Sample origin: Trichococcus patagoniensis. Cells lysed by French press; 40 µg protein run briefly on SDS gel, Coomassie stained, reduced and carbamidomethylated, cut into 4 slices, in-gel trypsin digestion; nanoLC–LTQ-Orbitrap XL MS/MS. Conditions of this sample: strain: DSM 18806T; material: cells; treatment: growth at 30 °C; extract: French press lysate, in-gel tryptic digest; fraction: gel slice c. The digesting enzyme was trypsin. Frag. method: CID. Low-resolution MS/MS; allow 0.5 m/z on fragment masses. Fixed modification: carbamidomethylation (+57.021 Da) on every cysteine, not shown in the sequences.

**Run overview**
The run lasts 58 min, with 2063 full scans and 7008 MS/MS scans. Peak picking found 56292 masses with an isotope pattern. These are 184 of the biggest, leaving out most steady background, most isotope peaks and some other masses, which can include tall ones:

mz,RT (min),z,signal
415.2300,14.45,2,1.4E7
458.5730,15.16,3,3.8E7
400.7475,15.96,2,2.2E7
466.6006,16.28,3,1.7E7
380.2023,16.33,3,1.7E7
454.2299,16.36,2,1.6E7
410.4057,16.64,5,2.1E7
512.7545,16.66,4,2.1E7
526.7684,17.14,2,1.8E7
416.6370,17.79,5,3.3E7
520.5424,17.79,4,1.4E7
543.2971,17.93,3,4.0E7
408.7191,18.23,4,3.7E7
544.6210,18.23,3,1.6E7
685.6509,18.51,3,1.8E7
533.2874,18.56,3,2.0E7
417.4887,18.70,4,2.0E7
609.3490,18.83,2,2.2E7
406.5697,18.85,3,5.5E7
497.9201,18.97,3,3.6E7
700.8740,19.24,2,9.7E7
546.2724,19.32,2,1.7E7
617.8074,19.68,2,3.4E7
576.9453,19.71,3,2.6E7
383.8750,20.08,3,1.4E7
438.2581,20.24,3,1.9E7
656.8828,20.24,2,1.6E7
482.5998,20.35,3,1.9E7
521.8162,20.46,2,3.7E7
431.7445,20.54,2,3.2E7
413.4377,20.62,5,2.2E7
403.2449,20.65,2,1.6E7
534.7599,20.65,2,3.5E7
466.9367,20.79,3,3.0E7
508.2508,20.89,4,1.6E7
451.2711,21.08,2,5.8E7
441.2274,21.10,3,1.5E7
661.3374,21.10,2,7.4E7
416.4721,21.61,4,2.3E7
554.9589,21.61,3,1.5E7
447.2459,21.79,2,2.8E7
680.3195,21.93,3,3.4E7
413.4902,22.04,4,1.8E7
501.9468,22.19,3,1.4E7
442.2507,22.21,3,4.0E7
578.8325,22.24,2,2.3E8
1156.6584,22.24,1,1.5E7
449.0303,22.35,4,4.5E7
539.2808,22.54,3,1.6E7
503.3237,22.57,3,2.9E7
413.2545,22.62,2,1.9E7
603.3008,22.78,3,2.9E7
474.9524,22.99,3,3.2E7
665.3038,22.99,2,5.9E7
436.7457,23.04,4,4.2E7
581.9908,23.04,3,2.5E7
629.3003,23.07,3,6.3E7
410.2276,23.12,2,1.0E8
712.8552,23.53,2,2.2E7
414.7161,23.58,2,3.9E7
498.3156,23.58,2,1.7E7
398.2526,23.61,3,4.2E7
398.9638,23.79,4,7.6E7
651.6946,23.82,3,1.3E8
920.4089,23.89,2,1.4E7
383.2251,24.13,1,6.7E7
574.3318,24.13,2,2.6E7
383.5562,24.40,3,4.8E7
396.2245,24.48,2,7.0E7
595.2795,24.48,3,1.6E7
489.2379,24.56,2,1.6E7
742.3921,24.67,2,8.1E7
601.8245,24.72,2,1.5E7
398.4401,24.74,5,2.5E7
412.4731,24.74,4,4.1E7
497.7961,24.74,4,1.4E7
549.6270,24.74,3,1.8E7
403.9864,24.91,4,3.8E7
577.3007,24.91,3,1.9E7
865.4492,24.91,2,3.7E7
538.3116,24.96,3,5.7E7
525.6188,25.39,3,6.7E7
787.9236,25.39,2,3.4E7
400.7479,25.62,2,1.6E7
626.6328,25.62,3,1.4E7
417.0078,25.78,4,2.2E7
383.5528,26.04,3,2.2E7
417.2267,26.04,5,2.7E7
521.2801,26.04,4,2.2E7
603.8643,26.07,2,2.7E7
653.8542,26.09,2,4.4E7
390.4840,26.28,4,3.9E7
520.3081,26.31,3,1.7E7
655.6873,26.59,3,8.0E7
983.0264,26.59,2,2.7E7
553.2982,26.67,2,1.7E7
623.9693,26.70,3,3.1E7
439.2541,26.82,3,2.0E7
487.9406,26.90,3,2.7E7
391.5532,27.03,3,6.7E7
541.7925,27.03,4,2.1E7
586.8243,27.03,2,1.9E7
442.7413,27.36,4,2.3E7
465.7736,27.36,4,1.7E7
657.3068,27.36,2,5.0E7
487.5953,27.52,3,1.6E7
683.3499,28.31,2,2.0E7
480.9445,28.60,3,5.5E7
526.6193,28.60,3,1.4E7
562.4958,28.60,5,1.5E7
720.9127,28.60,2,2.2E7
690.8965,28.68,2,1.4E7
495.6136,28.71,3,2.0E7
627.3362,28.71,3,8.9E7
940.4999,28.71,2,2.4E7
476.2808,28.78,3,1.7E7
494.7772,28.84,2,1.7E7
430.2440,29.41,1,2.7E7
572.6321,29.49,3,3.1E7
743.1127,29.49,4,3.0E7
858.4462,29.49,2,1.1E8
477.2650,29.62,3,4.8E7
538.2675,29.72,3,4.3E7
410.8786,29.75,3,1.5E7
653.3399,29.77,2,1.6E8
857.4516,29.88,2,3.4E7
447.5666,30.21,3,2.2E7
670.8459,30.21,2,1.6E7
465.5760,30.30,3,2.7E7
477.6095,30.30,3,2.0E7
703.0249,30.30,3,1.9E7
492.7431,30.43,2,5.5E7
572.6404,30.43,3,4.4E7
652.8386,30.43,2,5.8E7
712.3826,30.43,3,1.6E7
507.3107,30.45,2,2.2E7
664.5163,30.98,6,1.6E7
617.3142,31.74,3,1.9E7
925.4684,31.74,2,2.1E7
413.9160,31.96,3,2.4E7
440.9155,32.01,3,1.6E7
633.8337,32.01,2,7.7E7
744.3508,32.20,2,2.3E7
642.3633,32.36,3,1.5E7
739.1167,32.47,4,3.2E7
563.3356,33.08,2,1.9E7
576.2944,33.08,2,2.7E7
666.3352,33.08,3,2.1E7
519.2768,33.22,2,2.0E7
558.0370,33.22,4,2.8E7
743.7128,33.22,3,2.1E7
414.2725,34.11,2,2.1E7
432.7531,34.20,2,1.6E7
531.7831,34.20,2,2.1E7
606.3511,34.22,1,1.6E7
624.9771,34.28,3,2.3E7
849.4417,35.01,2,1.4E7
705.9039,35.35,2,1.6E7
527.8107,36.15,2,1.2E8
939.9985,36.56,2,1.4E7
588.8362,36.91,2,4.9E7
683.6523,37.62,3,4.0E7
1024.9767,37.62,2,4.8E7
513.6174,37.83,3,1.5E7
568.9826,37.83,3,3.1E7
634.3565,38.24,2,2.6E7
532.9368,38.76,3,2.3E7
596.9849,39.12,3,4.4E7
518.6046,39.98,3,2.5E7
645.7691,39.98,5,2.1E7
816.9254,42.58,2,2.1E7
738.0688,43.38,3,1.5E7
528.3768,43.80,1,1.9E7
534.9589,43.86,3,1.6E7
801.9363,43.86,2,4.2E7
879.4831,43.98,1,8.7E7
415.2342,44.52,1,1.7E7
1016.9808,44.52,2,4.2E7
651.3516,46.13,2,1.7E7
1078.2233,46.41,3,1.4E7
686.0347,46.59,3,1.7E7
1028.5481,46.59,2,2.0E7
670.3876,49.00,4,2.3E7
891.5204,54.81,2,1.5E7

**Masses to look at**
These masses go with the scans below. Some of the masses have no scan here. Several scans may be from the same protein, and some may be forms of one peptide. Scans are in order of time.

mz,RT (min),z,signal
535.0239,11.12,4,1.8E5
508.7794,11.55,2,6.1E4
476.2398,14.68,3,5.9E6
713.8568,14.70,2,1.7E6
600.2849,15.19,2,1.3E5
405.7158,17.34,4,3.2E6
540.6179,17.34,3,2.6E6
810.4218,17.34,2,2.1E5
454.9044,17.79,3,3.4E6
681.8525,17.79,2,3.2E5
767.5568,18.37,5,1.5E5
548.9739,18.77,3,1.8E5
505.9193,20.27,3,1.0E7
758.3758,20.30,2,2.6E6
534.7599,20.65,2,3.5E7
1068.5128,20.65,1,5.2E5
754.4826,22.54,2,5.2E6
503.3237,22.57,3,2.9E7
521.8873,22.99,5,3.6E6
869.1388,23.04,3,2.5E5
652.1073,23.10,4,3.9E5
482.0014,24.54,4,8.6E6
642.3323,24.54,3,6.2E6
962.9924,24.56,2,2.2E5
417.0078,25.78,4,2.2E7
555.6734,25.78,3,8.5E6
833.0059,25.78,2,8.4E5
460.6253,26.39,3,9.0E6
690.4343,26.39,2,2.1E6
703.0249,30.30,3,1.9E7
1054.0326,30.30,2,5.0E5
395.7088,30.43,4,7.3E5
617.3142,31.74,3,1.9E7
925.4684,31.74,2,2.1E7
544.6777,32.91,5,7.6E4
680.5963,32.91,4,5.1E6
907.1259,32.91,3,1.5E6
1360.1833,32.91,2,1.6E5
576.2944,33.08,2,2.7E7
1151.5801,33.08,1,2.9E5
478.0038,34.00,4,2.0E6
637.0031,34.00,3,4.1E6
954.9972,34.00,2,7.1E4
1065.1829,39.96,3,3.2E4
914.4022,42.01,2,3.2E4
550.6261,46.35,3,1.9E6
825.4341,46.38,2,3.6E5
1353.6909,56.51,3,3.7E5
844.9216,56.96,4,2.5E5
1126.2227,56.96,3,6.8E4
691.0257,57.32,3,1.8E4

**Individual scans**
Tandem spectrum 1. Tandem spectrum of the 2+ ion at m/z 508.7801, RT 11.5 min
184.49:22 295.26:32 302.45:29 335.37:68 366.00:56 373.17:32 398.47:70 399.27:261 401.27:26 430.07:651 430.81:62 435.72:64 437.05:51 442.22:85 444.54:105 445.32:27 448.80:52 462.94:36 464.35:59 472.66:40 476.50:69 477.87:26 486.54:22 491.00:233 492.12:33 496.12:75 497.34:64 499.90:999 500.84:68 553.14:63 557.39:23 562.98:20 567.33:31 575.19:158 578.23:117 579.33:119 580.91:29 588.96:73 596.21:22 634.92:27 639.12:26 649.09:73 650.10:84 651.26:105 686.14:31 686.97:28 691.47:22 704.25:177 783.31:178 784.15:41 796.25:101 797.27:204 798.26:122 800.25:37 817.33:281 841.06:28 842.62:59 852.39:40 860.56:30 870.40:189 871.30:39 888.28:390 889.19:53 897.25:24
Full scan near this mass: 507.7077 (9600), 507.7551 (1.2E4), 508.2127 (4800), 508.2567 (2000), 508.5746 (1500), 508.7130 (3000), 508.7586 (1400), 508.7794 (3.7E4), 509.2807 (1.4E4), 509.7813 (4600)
Fragment matches: y5 575.19; y6 +E 704.25; y7 +I 817.33; y8 +A 888.28; y8^2 444.54; b4 442.22; b7 +FGH 783.31; b8 +S 870.40; b8-18 852.39; prec-18^2 499.90; b7 isotope 784.15; y8 isotope 889.19
Peptide call: KAIEFGHSK
Reliability: high, 99%
Also possible: none
Source protein: Fructose-bisphosphate aldolase (C8U37_11733, A0A2T5IF45)

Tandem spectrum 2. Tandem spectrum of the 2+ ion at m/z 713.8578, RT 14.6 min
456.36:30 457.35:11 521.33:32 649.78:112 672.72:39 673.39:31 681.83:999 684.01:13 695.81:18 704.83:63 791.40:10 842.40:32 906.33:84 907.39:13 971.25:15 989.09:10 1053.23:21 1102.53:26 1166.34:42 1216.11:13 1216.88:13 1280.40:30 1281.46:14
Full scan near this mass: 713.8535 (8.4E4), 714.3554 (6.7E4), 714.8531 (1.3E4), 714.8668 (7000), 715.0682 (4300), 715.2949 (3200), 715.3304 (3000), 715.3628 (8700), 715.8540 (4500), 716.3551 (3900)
Fragment matches: y4 521.33; b4 456.36; b8 906.33; b11 +M(ox)LN 1280.40; b6-17 673.39; prec-18^2 704.83; b4 isotope 457.35; b8 isotope 907.39; b11 isotope 1281.46
Peptide call: SRLVSM(ox)TDM(ox)LNK
Reliability: high, 99%
Also possible: none
Source protein: Fructose-bisphosphate aldolase (C8U37_11733, A0A2T5IF45)

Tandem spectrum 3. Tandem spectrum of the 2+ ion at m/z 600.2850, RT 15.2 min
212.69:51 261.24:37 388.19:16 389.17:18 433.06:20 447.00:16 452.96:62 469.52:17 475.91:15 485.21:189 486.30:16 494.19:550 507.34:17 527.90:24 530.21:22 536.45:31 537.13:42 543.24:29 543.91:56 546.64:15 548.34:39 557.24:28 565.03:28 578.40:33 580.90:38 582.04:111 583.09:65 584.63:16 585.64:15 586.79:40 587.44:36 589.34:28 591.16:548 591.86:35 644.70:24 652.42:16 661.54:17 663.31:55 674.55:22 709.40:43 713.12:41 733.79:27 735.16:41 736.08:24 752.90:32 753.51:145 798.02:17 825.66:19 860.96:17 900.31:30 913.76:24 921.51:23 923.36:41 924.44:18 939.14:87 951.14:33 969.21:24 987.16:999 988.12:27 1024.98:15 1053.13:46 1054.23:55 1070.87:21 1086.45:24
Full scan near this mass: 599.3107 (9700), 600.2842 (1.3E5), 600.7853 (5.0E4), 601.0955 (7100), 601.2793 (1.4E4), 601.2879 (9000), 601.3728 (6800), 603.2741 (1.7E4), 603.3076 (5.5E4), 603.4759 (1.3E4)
Fragment matches: y4 537.13; y6 +TD 753.51; y7 +M(ox) 900.31; y8 +S 987.16; y8^2 494.19; y9 +V 1086.45; b5 548.34; b6 +D 663.31; b8 +M(diox)L 939.14; y6-18 735.16; y8-18 969.21; y8-18^2 485.21; b5-18 530.21; prec-18^2 591.16; y6-18 isotope 736.08; y8 isotope 988.12
Peptide call: LVSM(ox)TDM(diox)LNK
Reliability: fairly high, 85%
Also possible: none
Source protein: Fructose-bisphosphate aldolase (C8U37_11733, A0A2T5IF45)

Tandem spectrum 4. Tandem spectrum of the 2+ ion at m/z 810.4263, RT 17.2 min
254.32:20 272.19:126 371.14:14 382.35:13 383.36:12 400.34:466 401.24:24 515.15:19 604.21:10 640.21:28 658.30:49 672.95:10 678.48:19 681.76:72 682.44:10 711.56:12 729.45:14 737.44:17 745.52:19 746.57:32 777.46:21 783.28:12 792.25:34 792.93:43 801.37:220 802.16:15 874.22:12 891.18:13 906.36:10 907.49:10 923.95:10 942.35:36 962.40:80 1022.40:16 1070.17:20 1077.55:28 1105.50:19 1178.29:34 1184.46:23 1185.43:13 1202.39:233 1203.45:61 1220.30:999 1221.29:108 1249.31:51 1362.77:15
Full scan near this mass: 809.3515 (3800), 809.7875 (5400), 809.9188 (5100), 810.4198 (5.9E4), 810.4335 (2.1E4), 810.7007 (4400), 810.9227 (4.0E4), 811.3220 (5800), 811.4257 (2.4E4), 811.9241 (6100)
Fragment matches: y3 +PRK 400.34; y6 +VYD 777.46; y8 +AN 962.40; y10 +TD 1178.29; y11 +A 1249.31; y12^2 +L 681.76; b6 658.30; b9 +ANV 942.35; b10 +Y 1105.50; b11 +D 1220.30; b6-18 640.21; b11-18 1202.39; prec-18^2 801.37; y3 isotope 401.24; b11 isotope 1221.29
Peptide call: EKLATDANVYDPRK
Reliability: high, 99%
Also possible: none
Source protein: Fructose-bisphosphate aldolase (C8U37_11733, A0A2T5IF45)

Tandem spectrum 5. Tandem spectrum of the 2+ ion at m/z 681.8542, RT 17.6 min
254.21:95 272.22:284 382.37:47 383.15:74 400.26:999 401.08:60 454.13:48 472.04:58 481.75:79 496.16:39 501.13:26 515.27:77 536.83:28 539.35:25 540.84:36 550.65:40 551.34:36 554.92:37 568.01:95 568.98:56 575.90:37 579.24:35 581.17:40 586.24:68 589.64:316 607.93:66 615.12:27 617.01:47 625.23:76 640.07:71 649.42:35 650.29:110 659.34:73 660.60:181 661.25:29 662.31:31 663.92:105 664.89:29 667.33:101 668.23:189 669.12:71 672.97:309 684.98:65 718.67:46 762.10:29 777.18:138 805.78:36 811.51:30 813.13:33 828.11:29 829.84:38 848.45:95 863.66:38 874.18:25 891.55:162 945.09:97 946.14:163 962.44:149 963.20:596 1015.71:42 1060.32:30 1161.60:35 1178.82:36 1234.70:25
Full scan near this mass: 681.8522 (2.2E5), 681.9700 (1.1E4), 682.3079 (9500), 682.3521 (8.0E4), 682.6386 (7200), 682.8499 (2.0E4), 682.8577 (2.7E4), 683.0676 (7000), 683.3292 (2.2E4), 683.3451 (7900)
Relative to scan 4, this peptide measures about 257.14 Da lighter. Shared peaks include scan 4's y3, y6 and y8. Moved by the same mass: scan 4's b10 to 848.45 (b8 here), b11 to 963.20 (b9 here).
Fragment matches: y3 +PRK 400.26; y4 +D 515.27; y6 +VY 777.18; y7 +N 891.55; y8 +A 962.44; y8^2 481.75; y9^2 +D 539.35; y10^2 +T 589.64; b6 586.24; b8 +VY 848.45; b9 +D 963.20; y5-17 661.25; y10-17 1161.60; b5-18 454.13; b7-18 667.33; b7-17 668.23; prec-18^2 672.97; b7-17 isotope 669.12
Peptide call: LATDANVYDPRK
Reliability: high, 99%
Also possible: none
Source protein: Fructose-bisphosphate aldolase (C8U37_11733, A0A2T5IF45)

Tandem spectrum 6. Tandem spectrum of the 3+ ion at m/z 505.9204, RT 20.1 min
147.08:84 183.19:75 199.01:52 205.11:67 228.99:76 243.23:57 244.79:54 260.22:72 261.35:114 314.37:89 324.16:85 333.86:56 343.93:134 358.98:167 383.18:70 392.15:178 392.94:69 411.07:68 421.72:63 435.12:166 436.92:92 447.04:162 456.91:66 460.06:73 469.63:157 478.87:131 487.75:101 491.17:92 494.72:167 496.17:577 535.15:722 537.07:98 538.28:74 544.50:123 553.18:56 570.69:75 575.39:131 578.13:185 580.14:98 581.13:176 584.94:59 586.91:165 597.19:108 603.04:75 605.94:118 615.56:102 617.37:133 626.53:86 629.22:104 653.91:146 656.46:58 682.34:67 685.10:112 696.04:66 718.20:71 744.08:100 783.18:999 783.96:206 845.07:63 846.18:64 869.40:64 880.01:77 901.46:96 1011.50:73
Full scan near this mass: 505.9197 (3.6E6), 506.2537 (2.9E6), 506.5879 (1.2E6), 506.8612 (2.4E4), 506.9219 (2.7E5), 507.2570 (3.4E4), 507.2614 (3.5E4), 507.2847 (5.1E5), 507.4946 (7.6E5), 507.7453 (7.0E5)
Fragment matches: y1 +K 147.08; y4 +AQT 447.04; y8^2 460.06; b4^2 243.23; b7^2 +IDE 421.72; b8^2 +N 478.87; b9^2 +I 535.15; b10^2 +A 570.69; y8-17 901.46
Peptide call: SHYPIDENIAQTK
Reliability: fairly high, 95%
Also possible: none
Source protein: Fructose-bisphosphate aldolase (C8U37_11733, A0A2T5IF45)

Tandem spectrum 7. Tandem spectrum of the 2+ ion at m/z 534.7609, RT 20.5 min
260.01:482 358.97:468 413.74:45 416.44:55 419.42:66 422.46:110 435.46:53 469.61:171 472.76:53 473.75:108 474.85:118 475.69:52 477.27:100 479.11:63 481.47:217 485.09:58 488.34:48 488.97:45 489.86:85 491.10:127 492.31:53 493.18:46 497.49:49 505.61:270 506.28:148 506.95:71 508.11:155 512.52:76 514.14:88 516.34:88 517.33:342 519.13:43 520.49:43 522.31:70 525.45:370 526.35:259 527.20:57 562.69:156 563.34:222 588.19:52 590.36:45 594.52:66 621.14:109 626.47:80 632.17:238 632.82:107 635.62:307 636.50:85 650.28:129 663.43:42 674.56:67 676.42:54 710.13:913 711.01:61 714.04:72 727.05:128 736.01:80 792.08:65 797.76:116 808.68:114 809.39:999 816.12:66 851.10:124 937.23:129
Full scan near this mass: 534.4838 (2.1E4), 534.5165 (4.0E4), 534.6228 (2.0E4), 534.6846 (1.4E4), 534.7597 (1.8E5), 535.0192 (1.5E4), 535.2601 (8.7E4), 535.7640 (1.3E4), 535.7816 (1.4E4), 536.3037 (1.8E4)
Fragment matches: y7 710.13; y8 +V 809.39; y9 +Q 937.23; b2 +MQ 260.01; b3 +V 358.97; b6 +FGS 650.28; b6-18 632.17; y5 or b4 506.28; y6 or b5 563.34; prec-18^2 525.45; y7 isotope 711.01
Peptide call: MQVFGSSNKA
Reliability: high, 99%
Also possible: none
Source protein: Fructose-bisphosphate aldolase (C8U37_11733, A0A2T5IF45)

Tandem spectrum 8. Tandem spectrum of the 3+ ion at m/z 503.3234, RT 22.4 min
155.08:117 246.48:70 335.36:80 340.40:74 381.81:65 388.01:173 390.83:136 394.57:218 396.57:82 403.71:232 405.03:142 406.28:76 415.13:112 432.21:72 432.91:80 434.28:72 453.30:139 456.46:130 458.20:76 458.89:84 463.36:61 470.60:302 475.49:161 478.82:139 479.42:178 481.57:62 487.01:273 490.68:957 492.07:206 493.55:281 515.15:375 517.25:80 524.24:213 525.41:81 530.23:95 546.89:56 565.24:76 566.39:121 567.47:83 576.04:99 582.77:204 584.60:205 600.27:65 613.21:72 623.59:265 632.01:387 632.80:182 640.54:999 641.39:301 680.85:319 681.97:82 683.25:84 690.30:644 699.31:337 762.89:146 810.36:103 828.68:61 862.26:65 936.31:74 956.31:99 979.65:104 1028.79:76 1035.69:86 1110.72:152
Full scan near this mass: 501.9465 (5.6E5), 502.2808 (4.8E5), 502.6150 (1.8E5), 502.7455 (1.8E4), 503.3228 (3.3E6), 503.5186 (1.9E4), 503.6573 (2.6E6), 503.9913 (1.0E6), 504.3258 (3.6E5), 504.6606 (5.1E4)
Fragment matches: y5 515.15; y7 +AI 699.31; y8 +E 828.68; y8^2 415.13; y9^2 +K 478.82; y11 +PG 1110.72; y12^2 +G 584.60; y13^2 +I 640.54; y14^2 +V 690.30; b12^2 582.77; b13^2 +V 632.01
Peptide call: KVIGPGKEAIVAVVK
Reliability: high, 99%
Also possible: none
Source protein: Fructose-bisphosphate aldolase (C8U37_11733, A0A2T5IF45)

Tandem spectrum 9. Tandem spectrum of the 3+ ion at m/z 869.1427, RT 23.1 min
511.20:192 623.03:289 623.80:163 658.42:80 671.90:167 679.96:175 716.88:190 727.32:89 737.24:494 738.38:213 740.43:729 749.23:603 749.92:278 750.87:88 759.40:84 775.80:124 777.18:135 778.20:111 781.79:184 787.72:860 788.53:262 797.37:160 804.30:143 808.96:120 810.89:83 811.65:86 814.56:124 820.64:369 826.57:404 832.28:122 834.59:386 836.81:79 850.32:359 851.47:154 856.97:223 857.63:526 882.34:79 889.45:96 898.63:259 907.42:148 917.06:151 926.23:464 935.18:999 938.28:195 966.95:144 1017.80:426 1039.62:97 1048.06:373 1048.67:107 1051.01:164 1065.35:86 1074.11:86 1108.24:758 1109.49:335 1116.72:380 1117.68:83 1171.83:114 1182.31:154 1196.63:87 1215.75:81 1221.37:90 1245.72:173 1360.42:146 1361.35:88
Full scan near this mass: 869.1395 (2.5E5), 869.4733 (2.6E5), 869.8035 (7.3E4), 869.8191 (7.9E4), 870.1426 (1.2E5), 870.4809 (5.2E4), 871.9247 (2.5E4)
Fragment matches: y4 511.20; y6 +PE 737.24; y7 +I 850.32; y8 +G 907.42; y13^2 679.96; y16^2 +PLV 834.59; y17^2 +K 898.63; y18^2 +H 966.95; y19^2 +T 1017.80; y20^2 +L 1074.11; y22^2 +SE 1182.31; b8 938.28; b13^2 749.23; b18^2 935.18; b20^2 +PE 1048.06; b21^2 +H 1116.72; b23^3 +QV 820.64; b13-18^2 740.43; b15-18^2 797.37; y17-18^2 or y8-18 889.45; y6 isotope 738.38; y7 isotope 851.47
Peptide call: EISELTHKPLVLHGGSGIPEHQVK
Reliability: high, 99%
Also possible: none
Source protein: Fructose-bisphosphate aldolase (C8U37_11733, A0A2T5IF45)

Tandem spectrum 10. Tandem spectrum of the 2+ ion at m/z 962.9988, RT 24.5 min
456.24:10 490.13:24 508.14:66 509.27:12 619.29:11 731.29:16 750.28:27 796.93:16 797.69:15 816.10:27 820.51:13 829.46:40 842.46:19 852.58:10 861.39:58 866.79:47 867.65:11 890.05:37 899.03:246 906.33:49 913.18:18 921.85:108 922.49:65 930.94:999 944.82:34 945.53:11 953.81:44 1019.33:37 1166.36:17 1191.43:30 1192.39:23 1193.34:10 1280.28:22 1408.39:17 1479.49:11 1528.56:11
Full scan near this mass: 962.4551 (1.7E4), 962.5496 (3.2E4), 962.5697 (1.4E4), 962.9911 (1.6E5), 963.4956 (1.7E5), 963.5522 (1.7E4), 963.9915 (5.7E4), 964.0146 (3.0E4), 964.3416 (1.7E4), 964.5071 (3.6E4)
Compared with scan 2, this peptide measures about 498.28 Da heavier. Recurring here: that scan's b8 and b11. Shifted by that mass: scan 2's y4 to 1019.33 (y9 here).
Fragment matches: y9 1019.33; b8 906.33; b10 +M(ox)L 1166.36; b11 +N 1280.28; b15^2 861.39; b16^2 +G 890.05; prec-18^2 953.81
Peptide call: SRLVSM(ox)TDM(ox)LNKALEGK
Reliability: fairly high, 90%
Also possible: none
Source protein: Fructose-bisphosphate aldolase (C8U37_11733, A0A2T5IF45)

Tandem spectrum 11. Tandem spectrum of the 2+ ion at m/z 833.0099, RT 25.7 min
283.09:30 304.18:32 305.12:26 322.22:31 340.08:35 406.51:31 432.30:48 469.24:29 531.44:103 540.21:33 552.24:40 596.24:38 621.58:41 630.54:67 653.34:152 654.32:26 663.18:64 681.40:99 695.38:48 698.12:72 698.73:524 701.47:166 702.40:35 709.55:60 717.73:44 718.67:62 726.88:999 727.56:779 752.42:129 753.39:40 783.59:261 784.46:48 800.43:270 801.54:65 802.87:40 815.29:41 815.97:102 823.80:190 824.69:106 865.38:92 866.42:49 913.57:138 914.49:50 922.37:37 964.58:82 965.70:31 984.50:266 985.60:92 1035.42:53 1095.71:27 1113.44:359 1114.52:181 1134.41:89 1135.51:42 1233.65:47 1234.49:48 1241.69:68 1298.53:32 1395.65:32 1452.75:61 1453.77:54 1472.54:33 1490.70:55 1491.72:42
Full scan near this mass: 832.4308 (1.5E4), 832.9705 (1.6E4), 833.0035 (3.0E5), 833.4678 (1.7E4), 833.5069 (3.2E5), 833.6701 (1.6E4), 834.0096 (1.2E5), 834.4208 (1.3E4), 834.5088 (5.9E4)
Fragment matches: y2 +ER 304.18; y3 +K 432.30; y4 +V 531.44; y5 +V 630.54; y6 +A 701.47; y7 +V 800.43; y8 +I 913.57; y9 +A 984.50; y10 +E 1113.44; y11 +K 1241.69; y11^2 621.58; y13^2 +PG 698.73; y14 +G 1452.75; y14^2 726.88; b6 552.24; b7 +E 681.40; b8 +A 752.42; b9 +I 865.38; b10 +V 964.58; b11 +A 1035.42; b12 +V 1134.41; b13 +V 1233.65; b15 +KE 1490.70; y10-18 1095.71; a7 653.34; y15^2 or y7-17 783.59; prec-18^2 823.80; y6 isotope 702.40; b8 isotope 753.39; y7 isotope 801.54; b9 isotope 866.42; y8 isotope 914.49; b10 isotope 965.70; y9 isotope 985.60; y10 isotope 1114.52; b12 isotope 1135.51; y14 isotope 1453.77; b15 isotope 1491.72
Peptide call: VIGPGKEAIVAVVKER
Reliability: high, 99%
Also possible: none
Source protein: Fructose-bisphosphate aldolase (C8U37_11733, A0A2T5IF45)

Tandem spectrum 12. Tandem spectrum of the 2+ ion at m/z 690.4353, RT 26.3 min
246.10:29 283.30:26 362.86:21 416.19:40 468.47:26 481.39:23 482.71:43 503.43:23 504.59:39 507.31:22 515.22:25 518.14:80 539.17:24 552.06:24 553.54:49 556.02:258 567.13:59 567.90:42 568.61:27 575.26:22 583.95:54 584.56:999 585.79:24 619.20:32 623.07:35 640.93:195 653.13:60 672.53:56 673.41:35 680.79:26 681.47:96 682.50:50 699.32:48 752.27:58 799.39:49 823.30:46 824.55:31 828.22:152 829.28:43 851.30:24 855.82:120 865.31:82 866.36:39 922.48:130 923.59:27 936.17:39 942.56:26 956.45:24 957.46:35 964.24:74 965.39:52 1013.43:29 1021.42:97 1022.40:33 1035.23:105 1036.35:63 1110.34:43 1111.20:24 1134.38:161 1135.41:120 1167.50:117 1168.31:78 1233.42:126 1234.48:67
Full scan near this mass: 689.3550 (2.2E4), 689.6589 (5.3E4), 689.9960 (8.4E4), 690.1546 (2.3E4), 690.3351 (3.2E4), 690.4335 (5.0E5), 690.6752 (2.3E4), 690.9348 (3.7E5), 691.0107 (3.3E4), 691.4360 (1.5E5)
Against scan 8, this peptide measures about 128.09 Da lighter. The peaks in common include scan 8's y5, y7, y8, y11, y12^2 and y13^2.
Fragment matches: y2 +VK 246.10; y4 +AV 416.19; y5 +V 515.22; y7 +AI 699.32; y8 +E 828.22; y9 +K 956.45; y10 +G 1013.43; y11 +P 1110.34; y11^2 556.02; y12 +G 1167.50; y12^2 584.56; y13^2 +I 640.93; b6 552.06; b8 +EA 752.27; b9 +I 865.31; b10 +V 964.24; b11 +A 1035.23; b11^2 518.14; b12 +V 1134.38; b13 +V 1233.42; a7 653.13; prec-18^2 681.47; y8 isotope 829.28; b9 isotope 866.36; b10 isotope 965.39; b11 isotope 1036.35; y11 isotope 1111.20; b12 isotope 1135.41; y12 isotope 1168.31; b13 isotope 1234.48
Peptide call: VIGPGKEAIVAVVK
Reliability: high, 99%
Also possible: none
Source protein: Fructose-bisphosphate aldolase (C8U37_11733, A0A2T5IF45)

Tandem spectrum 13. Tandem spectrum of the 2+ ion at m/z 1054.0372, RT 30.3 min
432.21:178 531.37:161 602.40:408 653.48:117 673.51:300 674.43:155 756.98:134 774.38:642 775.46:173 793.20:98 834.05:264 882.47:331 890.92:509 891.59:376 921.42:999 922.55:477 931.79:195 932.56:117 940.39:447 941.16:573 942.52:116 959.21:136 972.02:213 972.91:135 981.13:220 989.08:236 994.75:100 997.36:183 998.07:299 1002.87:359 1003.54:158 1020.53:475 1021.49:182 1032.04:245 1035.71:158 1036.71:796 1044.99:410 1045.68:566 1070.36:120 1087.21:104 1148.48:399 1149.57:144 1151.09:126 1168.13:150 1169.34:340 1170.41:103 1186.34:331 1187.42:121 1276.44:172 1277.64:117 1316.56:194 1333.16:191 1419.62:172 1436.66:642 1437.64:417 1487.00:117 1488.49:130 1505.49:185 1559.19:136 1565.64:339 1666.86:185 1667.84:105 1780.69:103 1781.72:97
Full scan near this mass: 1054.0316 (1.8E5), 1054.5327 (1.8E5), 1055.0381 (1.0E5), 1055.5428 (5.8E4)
Fragment matches: y3 +REK 432.21; y4 +V 531.37; y5 +A 602.40; y6 +A 673.51; y7 +T 774.38; y8 +F 921.42; y9 +V 1020.53; y10 +Q 1148.48; y11 +Q 1276.44; y12 +C 1436.66; y13 +E 1565.64; y14 +T 1666.86; y14^2 834.05; y15 +N 1780.69; y15^2 890.92; y16^2 +V 940.39; y17^2 +N 997.36; b8 959.21; b9 +Q 1087.21; b10 +V 1186.34; b13 +FTA 1505.49; b17^2 981.13; y9-17 1003.54; y12-17 1419.62; b8-17 942.52; b9-17 1070.36; b11-17 1316.56; b13-17 1488.49; prec-18^2 1044.99; y6 isotope 674.43; y7 isotope 775.46; y8 isotope 922.55; y9 isotope 1021.49; y10 isotope 1149.57; b10 isotope 1187.42; y12 isotope 1437.64; y14 isotope 1667.84; y15 isotope 1781.72
Peptide call: INVNTECQQVFTAAVREK
Reliability: high, 99%
Also possible: none
Source protein: Fructose-bisphosphate aldolase (C8U37_11733, A0A2T5IF45)

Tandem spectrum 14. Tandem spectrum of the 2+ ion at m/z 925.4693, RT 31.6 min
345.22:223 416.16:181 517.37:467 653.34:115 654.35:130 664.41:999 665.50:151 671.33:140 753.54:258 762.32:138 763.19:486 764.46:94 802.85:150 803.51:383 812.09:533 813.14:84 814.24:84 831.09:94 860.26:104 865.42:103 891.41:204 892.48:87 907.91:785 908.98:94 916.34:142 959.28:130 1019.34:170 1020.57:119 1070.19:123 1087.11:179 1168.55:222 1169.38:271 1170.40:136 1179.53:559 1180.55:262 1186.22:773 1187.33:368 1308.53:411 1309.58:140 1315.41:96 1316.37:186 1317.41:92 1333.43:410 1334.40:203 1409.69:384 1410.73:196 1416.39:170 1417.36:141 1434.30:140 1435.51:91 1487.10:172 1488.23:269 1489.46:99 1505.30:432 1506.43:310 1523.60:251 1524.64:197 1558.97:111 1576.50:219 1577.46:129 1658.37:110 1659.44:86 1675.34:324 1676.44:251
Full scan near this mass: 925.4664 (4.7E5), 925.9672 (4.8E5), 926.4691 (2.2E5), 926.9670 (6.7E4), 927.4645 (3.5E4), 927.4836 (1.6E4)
Against scan 13, this peptide measures about 257.14 Da lighter. The peaks in common include that scan's b8 and b10. Moved by the same mass: scan 13's y5 to 345.22 (y3 here), y6 to 416.16 (y4 here), y7 to 517.37 (y5 here), y8 to 664.41 (y6 here), y9 to 763.19 (y7 here).
Fragment matches: y3 +AVR 345.22; y4 +A 416.16; y5 +T 517.37; y6 +F 664.41; y7 +V 763.19; y8 +Q 891.41; y9 +Q 1019.34; y10 +C 1179.53; y11 +E 1308.53; y12 +T 1409.69; y13 +N 1523.60; y13^2 762.32; y14^2 +V 812.09; b6 671.33; b7 +C 831.09; b8 +Q 959.28; b10 +QV 1186.22; b11 +F 1333.43; b14 +TAA 1576.50; b6-18 653.34; b6-17 654.35; b10-18 1168.55; b10-17 1169.38; b11-18 1315.41; b11-17 1316.37; prec-18^2 916.34; y6 isotope 665.50; y8 isotope 892.48; b10-17 isotope 1170.40; y10 isotope 1180.55; b10 isotope 1187.33; y11 isotope 1309.58; b11-17 isotope 1317.41; b11 isotope 1334.40; y12 isotope 1410.73; y13 isotope 1524.64; b14 isotope 1577.46
Peptide call: INVNTECQQVFTAAVR
Reliability: high, 99%
Also possible: none
Source protein: Fructose-bisphosphate aldolase (C8U37_11733, A0A2T5IF45)

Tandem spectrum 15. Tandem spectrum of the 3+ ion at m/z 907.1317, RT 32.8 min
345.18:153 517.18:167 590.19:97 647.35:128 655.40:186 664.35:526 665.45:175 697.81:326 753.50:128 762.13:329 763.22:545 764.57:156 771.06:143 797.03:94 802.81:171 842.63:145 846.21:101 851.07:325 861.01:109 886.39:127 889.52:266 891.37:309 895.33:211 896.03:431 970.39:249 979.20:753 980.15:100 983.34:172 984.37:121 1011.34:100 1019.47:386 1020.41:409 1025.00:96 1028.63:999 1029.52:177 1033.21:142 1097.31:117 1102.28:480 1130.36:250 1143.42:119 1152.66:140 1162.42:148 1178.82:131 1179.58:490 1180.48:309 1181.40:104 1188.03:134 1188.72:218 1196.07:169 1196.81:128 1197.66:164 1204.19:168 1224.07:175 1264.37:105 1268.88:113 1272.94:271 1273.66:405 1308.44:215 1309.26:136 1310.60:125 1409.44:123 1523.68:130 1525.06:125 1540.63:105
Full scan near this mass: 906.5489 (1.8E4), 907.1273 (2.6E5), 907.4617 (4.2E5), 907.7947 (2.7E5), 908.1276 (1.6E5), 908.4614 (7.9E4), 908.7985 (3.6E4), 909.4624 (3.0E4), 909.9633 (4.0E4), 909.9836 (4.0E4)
Against scan 14, this peptide measures about 869.45 Da heavier. Shared peaks include that scan's y6, y7, y8, y9, y10, y11, y12 and y13. Moved by the same mass: scan 14's b6 to 1540.63 (b14 here).
Fragment matches: y3 +AVR 345.18; y5 +TA 517.18; y6 +F 664.35; y7 +V 763.22; y8 +Q 891.37; y9 +Q 1019.47; y10 +C 1179.58; y11 +E 1308.44; y12 +T 1409.44; y13 +N 1523.68; y18^2 1033.21; y20^2 +GH 1130.36; b9 983.34; b10 +N 1097.31; b12 +VN 1310.60; b14 +TE 1540.63; b14^2 771.06; b15^2 +C 851.07; b17^2 +QQ 979.20; b18^2 +V 1028.63; b19^2 +F 1102.28; b20^2 +T 1152.66; b21^2 +A 1188.03; b22^2 +A 1224.07; b23^2 +V 1272.94; y10-17 1162.42; b20-18^2 1143.42; y13^2 or b14-18^2 762.13; y21^3 or y14-18^2 802.81; y6 isotope 665.45; b9 isotope 984.37; y10 isotope 1180.48; y11 isotope 1309.26
Peptide call: AIEFGHSKINVNTECQQVFTAAVR
Reliability: high, 99%
Also possible: none
Source protein: Fructose-bisphosphate aldolase (C8U37_11733, A0A2T5IF45)

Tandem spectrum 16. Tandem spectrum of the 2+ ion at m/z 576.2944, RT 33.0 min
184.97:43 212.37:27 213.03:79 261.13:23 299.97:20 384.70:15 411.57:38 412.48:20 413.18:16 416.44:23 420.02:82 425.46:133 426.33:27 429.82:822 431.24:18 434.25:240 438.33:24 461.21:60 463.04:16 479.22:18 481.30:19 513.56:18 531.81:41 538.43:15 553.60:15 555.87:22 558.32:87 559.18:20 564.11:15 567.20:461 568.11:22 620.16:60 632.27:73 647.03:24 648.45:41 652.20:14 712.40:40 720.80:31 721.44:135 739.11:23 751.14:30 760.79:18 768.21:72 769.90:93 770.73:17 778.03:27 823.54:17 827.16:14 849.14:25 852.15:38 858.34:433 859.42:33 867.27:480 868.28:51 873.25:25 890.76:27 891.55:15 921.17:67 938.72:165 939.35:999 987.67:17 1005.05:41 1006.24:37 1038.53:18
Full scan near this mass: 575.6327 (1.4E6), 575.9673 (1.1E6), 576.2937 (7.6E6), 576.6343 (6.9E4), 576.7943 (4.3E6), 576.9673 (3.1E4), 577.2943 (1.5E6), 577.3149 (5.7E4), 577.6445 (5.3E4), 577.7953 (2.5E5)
Fragment matches: y2 +NK 261.13; y5 +DML 620.16; y6 +T 721.44; y7 +M 852.15; y8 +S 939.35; b2 +LV 213.03; b6 647.03; b7 +M 778.03; y8-18 921.17; b8-18 873.25; a2 184.97; prec-18^2 567.20
Peptide call: LVSMTDMLNK
Reliability: high, 99%
Also possible: none
Source protein: Fructose-bisphosphate aldolase (C8U37_11733, A0A2T5IF45)

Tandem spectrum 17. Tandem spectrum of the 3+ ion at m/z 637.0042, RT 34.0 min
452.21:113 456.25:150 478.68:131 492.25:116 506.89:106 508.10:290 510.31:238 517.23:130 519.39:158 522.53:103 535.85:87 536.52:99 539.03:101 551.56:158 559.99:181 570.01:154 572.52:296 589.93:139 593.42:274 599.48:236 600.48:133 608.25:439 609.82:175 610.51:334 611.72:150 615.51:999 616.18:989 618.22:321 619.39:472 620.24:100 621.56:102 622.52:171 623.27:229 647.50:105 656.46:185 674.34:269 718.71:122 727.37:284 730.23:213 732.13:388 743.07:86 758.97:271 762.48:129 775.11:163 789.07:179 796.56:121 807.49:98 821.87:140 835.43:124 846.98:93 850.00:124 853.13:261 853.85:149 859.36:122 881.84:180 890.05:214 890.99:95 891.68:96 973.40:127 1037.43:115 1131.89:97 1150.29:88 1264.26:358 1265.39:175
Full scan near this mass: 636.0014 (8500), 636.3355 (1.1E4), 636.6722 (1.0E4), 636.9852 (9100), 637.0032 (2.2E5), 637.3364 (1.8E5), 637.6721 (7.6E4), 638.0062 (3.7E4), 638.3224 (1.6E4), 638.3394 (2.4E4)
Compared with scan 10, this peptide measures about 15.99 Da lighter. Moved by the same mass, divided by the ion's charge: that scan's b8 to 890.05, b10 to 1150.29, b11 to 1264.26, b15^2 to 853.13, b16^2 to 881.84.
Fragment matches: y7 758.97; y11^2 618.22; y13^2 +SM 727.37; b7 775.11; b8 +D 890.05; b10 +M(ox)L 1150.29; b11 +N 1264.26; b13^2 +KA 732.13; b15^2 +LE 853.13; b16^2 +G 881.84; b8 isotope 890.99; b11 isotope 1265.39
Peptide call: SRLVSMTDM(ox)LNKALEGK
Reliability: high, 98%
Also possible: none
Source protein: Fructose-bisphosphate aldolase (C8U37_11733, A0A2T5IF45)

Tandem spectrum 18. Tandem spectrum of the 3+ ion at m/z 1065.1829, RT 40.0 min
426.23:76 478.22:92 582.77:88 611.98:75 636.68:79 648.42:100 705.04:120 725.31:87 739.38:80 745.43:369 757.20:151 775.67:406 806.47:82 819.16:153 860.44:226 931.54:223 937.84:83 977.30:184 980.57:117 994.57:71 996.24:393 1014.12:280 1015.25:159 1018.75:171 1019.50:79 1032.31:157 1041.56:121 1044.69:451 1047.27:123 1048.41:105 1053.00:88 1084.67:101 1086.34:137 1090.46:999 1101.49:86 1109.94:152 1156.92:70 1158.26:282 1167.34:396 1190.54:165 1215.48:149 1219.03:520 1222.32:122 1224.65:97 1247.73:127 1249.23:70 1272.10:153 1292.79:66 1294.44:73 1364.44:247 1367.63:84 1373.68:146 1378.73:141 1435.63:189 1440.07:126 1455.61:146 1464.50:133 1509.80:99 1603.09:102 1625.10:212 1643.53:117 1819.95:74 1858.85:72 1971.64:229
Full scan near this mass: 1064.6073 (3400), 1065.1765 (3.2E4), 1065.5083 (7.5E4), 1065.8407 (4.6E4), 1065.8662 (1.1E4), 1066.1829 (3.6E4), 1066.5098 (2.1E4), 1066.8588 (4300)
Fragment matches: y5 648.42; y6 +P 745.43; y7 +D 860.44; y8 +A 931.54; y10 +QY 1222.32; y10^2 611.98; y13^2 +GGI 725.31; y14^2 +T 775.67; y21^2 1090.46; y23^2 +TV 1190.54; y24^2 +G 1219.03; y28^2 1440.07; b8 757.20; b18 1643.53; b21 +TGG 1858.85; b25^2 1167.34; b29^2 1373.68; y20-18^2 1053.00; b5-18 426.23; b8-18 739.38; b16-18 1455.61; b23-18^2 1041.56
Peptide call: GASVEAEIGTVGGTEDGITGGIQYADPAECLR
Reliability: fairly high, 90%
Also possible: none
Source protein: Fructose-bisphosphate aldolase (C8U37_11733, A0A2T5IF45)

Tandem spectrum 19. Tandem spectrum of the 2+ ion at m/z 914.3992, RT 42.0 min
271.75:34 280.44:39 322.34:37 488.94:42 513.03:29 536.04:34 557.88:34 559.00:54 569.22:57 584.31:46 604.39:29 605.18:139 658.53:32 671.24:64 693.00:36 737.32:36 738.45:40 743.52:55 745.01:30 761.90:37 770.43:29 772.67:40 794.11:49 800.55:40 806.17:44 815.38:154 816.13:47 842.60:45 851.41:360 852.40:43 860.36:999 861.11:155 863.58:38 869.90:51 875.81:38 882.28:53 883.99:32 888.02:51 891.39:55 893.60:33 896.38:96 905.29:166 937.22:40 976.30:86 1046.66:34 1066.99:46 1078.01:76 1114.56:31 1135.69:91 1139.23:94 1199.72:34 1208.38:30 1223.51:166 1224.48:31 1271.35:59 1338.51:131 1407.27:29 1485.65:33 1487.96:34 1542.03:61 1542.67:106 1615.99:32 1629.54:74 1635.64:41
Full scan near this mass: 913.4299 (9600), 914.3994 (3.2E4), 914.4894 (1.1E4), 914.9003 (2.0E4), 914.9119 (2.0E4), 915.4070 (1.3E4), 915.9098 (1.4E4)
Fragment matches: y4 584.31; y5 +S 671.24; y8 +GFT 976.30; y10 +CS 1223.51; y11 +D 1338.51; y12 +F 1485.65; y13 +G 1542.67; y14 +S 1629.54; y14^2 815.38; b6 605.18; b9-18 891.39; b11-18 1139.23; b15-18 1635.64; a7 737.32; prec-18^2 905.29; y10 isotope 1224.48
Peptide call: TPSGFDCSGFTSYVFR
Reliability: fairly high, 90%
Also possible: none
Source protein: Peptidoglycan hydrolase CwlO-like protein (C8U37_10364, A0A2T5IPG4)

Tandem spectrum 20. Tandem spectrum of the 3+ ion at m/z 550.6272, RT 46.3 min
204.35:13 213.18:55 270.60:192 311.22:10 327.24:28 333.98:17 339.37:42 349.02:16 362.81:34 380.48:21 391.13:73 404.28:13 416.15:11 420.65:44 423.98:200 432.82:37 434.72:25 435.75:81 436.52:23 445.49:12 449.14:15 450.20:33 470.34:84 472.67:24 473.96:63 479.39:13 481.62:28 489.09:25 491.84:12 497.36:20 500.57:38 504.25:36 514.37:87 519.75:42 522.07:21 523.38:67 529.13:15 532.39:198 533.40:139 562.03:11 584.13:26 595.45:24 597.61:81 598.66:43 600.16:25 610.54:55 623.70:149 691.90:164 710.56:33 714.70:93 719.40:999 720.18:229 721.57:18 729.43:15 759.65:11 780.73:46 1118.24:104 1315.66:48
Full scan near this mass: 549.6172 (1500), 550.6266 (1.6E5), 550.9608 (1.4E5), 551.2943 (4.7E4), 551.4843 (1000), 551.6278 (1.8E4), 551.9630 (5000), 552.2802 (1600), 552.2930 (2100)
Fragment matches: y7^2 380.48; y11^2 610.54; y13^2 +SM 719.40; b2 +LV 213.18; b5 +SMT 532.39; y13-18^2 710.56; b5-18 514.37
Peptide call: LVSMTDMLNKALEGK
Reliability: fairly high, 90%
Also possible: none
Source protein: Fructose-bisphosphate aldolase (C8U37_11733, A0A2T5IF45)

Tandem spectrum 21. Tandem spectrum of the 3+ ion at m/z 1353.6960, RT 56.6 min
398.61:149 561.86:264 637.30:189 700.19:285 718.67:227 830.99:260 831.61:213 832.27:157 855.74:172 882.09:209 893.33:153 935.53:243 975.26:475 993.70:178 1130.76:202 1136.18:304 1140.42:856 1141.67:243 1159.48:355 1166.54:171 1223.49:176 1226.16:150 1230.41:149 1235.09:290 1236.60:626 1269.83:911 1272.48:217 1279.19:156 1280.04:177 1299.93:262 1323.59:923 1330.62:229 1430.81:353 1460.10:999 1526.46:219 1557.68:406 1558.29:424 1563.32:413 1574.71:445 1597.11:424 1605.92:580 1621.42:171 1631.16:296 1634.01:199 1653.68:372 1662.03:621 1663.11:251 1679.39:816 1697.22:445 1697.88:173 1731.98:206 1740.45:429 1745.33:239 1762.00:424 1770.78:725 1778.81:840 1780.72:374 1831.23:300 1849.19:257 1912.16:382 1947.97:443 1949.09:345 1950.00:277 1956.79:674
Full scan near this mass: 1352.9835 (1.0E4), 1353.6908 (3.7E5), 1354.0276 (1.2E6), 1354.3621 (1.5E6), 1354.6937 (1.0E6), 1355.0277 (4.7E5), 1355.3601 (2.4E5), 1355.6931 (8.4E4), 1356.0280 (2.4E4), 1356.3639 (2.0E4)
Fragment matches: y9 831.61; y12 +PVI 1140.42; y19^2 935.53; y32^2 1697.22; y33^2 +F 1770.78; b8 893.33; b15 1778.81; b21^2 1166.54; b22^2 +Q 1230.41; b26^2 1460.10; b28^2 +PV 1558.29; b37^2 1956.79; b29-18^2 1605.92; b32-18^2 1740.45
Peptide call: YAVGQFNINNLEWTQAVLQAAQEENSPVILGVSEGAAK
Reliability: fairly high, 90%
Also possible: none
Source protein: Fructose-bisphosphate aldolase (C8U37_11733, A0A2T5IF45)

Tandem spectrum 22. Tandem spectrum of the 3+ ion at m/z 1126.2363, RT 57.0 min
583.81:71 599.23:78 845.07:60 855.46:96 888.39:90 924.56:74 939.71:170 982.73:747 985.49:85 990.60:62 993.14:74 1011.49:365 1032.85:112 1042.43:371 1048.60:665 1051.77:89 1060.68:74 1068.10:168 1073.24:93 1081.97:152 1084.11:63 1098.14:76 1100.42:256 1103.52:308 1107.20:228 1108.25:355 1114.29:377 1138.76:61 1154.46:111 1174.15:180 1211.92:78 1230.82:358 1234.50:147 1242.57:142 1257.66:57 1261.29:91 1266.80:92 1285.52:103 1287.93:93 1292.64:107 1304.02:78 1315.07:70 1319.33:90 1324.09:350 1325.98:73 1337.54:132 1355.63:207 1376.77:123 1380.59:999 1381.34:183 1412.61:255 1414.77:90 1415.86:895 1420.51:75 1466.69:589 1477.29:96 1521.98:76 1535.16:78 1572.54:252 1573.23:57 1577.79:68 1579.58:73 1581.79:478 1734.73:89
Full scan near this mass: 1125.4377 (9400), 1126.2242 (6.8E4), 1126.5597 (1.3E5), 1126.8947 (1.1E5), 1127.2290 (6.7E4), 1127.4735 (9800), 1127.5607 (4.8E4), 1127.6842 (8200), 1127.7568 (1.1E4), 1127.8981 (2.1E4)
Fragment matches: y7 855.46; y17^2 939.71; y18^2 +S 982.73; y19^2 +G 1011.49; y20^2 +L 1068.10; y21^2 +A 1103.52; y22^2 +A 1138.76; y24^2 +LA 1230.82; y25^2 +A 1266.80; y26^2 +D 1324.09; y27^2 +I 1380.59; y28^2 +A 1415.86; y29^2 +T 1466.69; y31^2 +TE 1581.79; b11 1100.42; b13 +AA 1242.57; b14 +L 1355.63; b15 +G 1412.61; b25^2 1211.92; b29^2 1420.51; y25-18^2 1257.66; y26-18^2 1315.07; b6-18 599.23; b24-18^2 or b12-17 1154.46; b14-18 or b28-18^2 1337.54
Peptide call: LTTETAIDALAAALGSVHGPYSGEPVLGFDEM(ox)K
Reliability: high, 98%
Also possible: none
Source protein: Fructose-bisphosphate aldolase (C8U37_11733, A0A2T5IF45)

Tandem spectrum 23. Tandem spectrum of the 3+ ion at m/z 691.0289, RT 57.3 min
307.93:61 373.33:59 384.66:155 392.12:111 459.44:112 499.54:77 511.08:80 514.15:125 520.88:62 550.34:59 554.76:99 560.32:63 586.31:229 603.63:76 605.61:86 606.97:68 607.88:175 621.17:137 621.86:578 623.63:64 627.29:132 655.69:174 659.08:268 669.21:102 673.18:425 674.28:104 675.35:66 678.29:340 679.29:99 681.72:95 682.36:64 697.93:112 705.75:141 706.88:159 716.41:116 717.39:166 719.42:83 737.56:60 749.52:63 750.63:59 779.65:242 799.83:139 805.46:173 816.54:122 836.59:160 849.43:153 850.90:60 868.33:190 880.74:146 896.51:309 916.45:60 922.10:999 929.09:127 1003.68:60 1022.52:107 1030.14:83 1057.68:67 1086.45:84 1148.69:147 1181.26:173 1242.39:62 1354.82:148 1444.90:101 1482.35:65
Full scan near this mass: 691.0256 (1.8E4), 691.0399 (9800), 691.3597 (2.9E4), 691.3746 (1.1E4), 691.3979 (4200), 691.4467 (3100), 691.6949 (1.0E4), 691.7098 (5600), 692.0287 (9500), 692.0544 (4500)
Fragment matches: y6 659.08; y7 +G 716.41; y19^2 929.09; b9 916.45; b12^2 +LAA 586.31; b13^2 +A 621.86; b14^2 +L 678.29; b15^2 +G 706.88; b17^2 +SV 799.83; b18^2 +H 868.33; b19^2 +G 896.51; b15-18^2 697.93
Peptide call: LTTETAIDALAAALGSVHGPY
Reliability: fairly high, 90%
Also possible: none
Source protein: Fructose-bisphosphate aldolase (C8U37_11733, A0A2T5IF45)

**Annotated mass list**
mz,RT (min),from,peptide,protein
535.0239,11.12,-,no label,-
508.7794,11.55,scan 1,KAIEFGHSK,Fructose-bisphosphate aldolase (A0A2T5IF45)
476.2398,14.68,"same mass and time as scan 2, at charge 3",SRLVSM(ox)TDM(ox)LNK,Fructose-bisphosphate aldolase (A0A2T5IF45)
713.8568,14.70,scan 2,SRLVSM(ox)TDM(ox)LNK,Fructose-bisphosphate aldolase (A0A2T5IF45)
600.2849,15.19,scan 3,LVSM(ox)TDM(diox)LNK,Fructose-bisphosphate aldolase (A0A2T5IF45)
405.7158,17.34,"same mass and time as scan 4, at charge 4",EKLATDANVYDPRK,Fructose-bisphosphate aldolase (A0A2T5IF45)
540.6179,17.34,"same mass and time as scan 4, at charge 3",EKLATDANVYDPRK,Fructose-bisphosphate aldolase (A0A2T5IF45)
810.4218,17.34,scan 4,EKLATDANVYDPRK,Fructose-bisphosphate aldolase (A0A2T5IF45)
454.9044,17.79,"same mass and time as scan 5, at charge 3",LATDANVYDPRK,Fructose-bisphosphate aldolase (A0A2T5IF45)
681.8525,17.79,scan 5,LATDANVYDPRK,Fructose-bisphosphate aldolase (A0A2T5IF45)
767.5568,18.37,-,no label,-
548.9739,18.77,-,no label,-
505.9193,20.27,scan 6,SHYPIDENIAQTK,Fructose-bisphosphate aldolase (A0A2T5IF45)
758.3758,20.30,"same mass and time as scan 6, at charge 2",SHYPIDENIAQTK,Fructose-bisphosphate aldolase (A0A2T5IF45)
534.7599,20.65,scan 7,MQVFGSSNKA,Fructose-bisphosphate aldolase (A0A2T5IF45)
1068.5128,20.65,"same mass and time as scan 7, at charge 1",MQVFGSSNKA,Fructose-bisphosphate aldolase (A0A2T5IF45)
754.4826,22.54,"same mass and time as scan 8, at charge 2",KVIGPGKEAIVAVVK,Fructose-bisphosphate aldolase (A0A2T5IF45)
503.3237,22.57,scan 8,KVIGPGKEAIVAVVK,Fructose-bisphosphate aldolase (A0A2T5IF45)
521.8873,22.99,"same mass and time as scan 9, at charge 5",EISELTHKPLVLHGGSGIPEHQVK,Fructose-bisphosphate aldolase (A0A2T5IF45)
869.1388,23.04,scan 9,EISELTHKPLVLHGGSGIPEHQVK,Fructose-bisphosphate aldolase (A0A2T5IF45)
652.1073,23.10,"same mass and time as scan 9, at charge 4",EISELTHKPLVLHGGSGIPEHQVK,Fructose-bisphosphate aldolase (A0A2T5IF45)
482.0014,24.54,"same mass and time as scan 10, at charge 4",SRLVSM(ox)TDM(ox)LNKALEGK,Fructose-bisphosphate aldolase (A0A2T5IF45)
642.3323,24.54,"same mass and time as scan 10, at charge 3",SRLVSM(ox)TDM(ox)LNKALEGK,Fructose-bisphosphate aldolase (A0A2T5IF45)
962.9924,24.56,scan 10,SRLVSM(ox)TDM(ox)LNKALEGK,Fructose-bisphosphate aldolase (A0A2T5IF45)
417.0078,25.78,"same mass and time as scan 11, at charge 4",VIGPGKEAIVAVVKER,Fructose-bisphosphate aldolase (A0A2T5IF45)
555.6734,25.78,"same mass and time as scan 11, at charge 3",VIGPGKEAIVAVVKER,Fructose-bisphosphate aldolase (A0A2T5IF45)
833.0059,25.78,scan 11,VIGPGKEAIVAVVKER,Fructose-bisphosphate aldolase (A0A2T5IF45)
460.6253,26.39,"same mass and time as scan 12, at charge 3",VIGPGKEAIVAVVK,Fructose-bisphosphate aldolase (A0A2T5IF45)
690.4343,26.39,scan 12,VIGPGKEAIVAVVK,Fructose-bisphosphate aldolase (A0A2T5IF45)
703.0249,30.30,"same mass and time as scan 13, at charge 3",INVNTECQQVFTAAVREK,Fructose-bisphosphate aldolase (A0A2T5IF45)
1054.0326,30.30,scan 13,INVNTECQQVFTAAVREK,Fructose-bisphosphate aldolase (A0A2T5IF45)
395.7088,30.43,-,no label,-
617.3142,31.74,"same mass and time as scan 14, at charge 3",INVNTECQQVFTAAVR,Fructose-bisphosphate aldolase (A0A2T5IF45)
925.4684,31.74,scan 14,INVNTECQQVFTAAVR,Fructose-bisphosphate aldolase (A0A2T5IF45)
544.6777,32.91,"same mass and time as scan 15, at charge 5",AIEFGHSKINVNTECQQVFTAAVR,Fructose-bisphosphate aldolase (A0A2T5IF45)
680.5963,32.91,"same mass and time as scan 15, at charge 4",AIEFGHSKINVNTECQQVFTAAVR,Fructose-bisphosphate aldolase (A0A2T5IF45)
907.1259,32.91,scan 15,AIEFGHSKINVNTECQQVFTAAVR,Fructose-bisphosphate aldolase (A0A2T5IF45)
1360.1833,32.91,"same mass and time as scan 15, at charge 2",AIEFGHSKINVNTECQQVFTAAVR,Fructose-bisphosphate aldolase (A0A2T5IF45)
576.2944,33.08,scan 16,LVSMTDMLNK,Fructose-bisphosphate aldolase (A0A2T5IF45)
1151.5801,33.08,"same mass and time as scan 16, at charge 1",LVSMTDMLNK,Fructose-bisphosphate aldolase (A0A2T5IF45)
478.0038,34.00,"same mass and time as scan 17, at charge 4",SRLVSMTDM(ox)LNKALEGK,Fructose-bisphosphate aldolase (A0A2T5IF45)
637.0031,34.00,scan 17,SRLVSMTDM(ox)LNKALEGK,Fructose-bisphosphate aldolase (A0A2T5IF45)
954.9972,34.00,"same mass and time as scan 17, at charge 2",SRLVSMTDM(ox)LNKALEGK,Fructose-bisphosphate aldolase (A0A2T5IF45)
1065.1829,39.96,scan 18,GASVEAEIGTVGGTEDGITGGIQYADPAECLR,Fructose-bisphosphate aldolase (A0A2T5IF45)
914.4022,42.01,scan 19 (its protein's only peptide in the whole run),TPSGFDCSGFTSYVFR,Peptidoglycan hydrolase CwlO-like protein (A0A2T5IPG4) (rests on one peptide)
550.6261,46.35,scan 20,LVSMTDMLNKALEGK,Fructose-bisphosphate aldolase (A0A2T5IF45)
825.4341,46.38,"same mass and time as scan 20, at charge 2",LVSMTDMLNKALEGK,Fructose-bisphosphate aldolase (A0A2T5IF45)
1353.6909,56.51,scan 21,YAVGQFNINNLEWTQAVLQAAQEENSPVILGVSEGAAK,Fructose-bisphosphate aldolase (A0A2T5IF45)
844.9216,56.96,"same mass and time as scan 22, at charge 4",LTTETAIDALAAALGSVHGPYSGEPVLGFDEM(ox)K,Fructose-bisphosphate aldolase (A0A2T5IF45)
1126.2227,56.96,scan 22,LTTETAIDALAAALGSVHGPYSGEPVLGFDEM(ox)K,Fructose-bisphosphate aldolase (A0A2T5IF45)
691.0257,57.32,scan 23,LTTETAIDALAAALGSVHGPY,Fructose-bisphosphate aldolase (A0A2T5IF45)

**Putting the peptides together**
- Scans 1, 2, 3, 4, 5, 6, 7, 8, 9, 10, 11, 12, 13, 14, 15, 16, 17, 18, 20, 21, 22 and 23: 20 peptides of Fructose-bisphosphate aldolase (C8U37_11733, A0A2T5IF45). These scans cover residues 2-56, 110-122 and 132-285 of its 285 residues.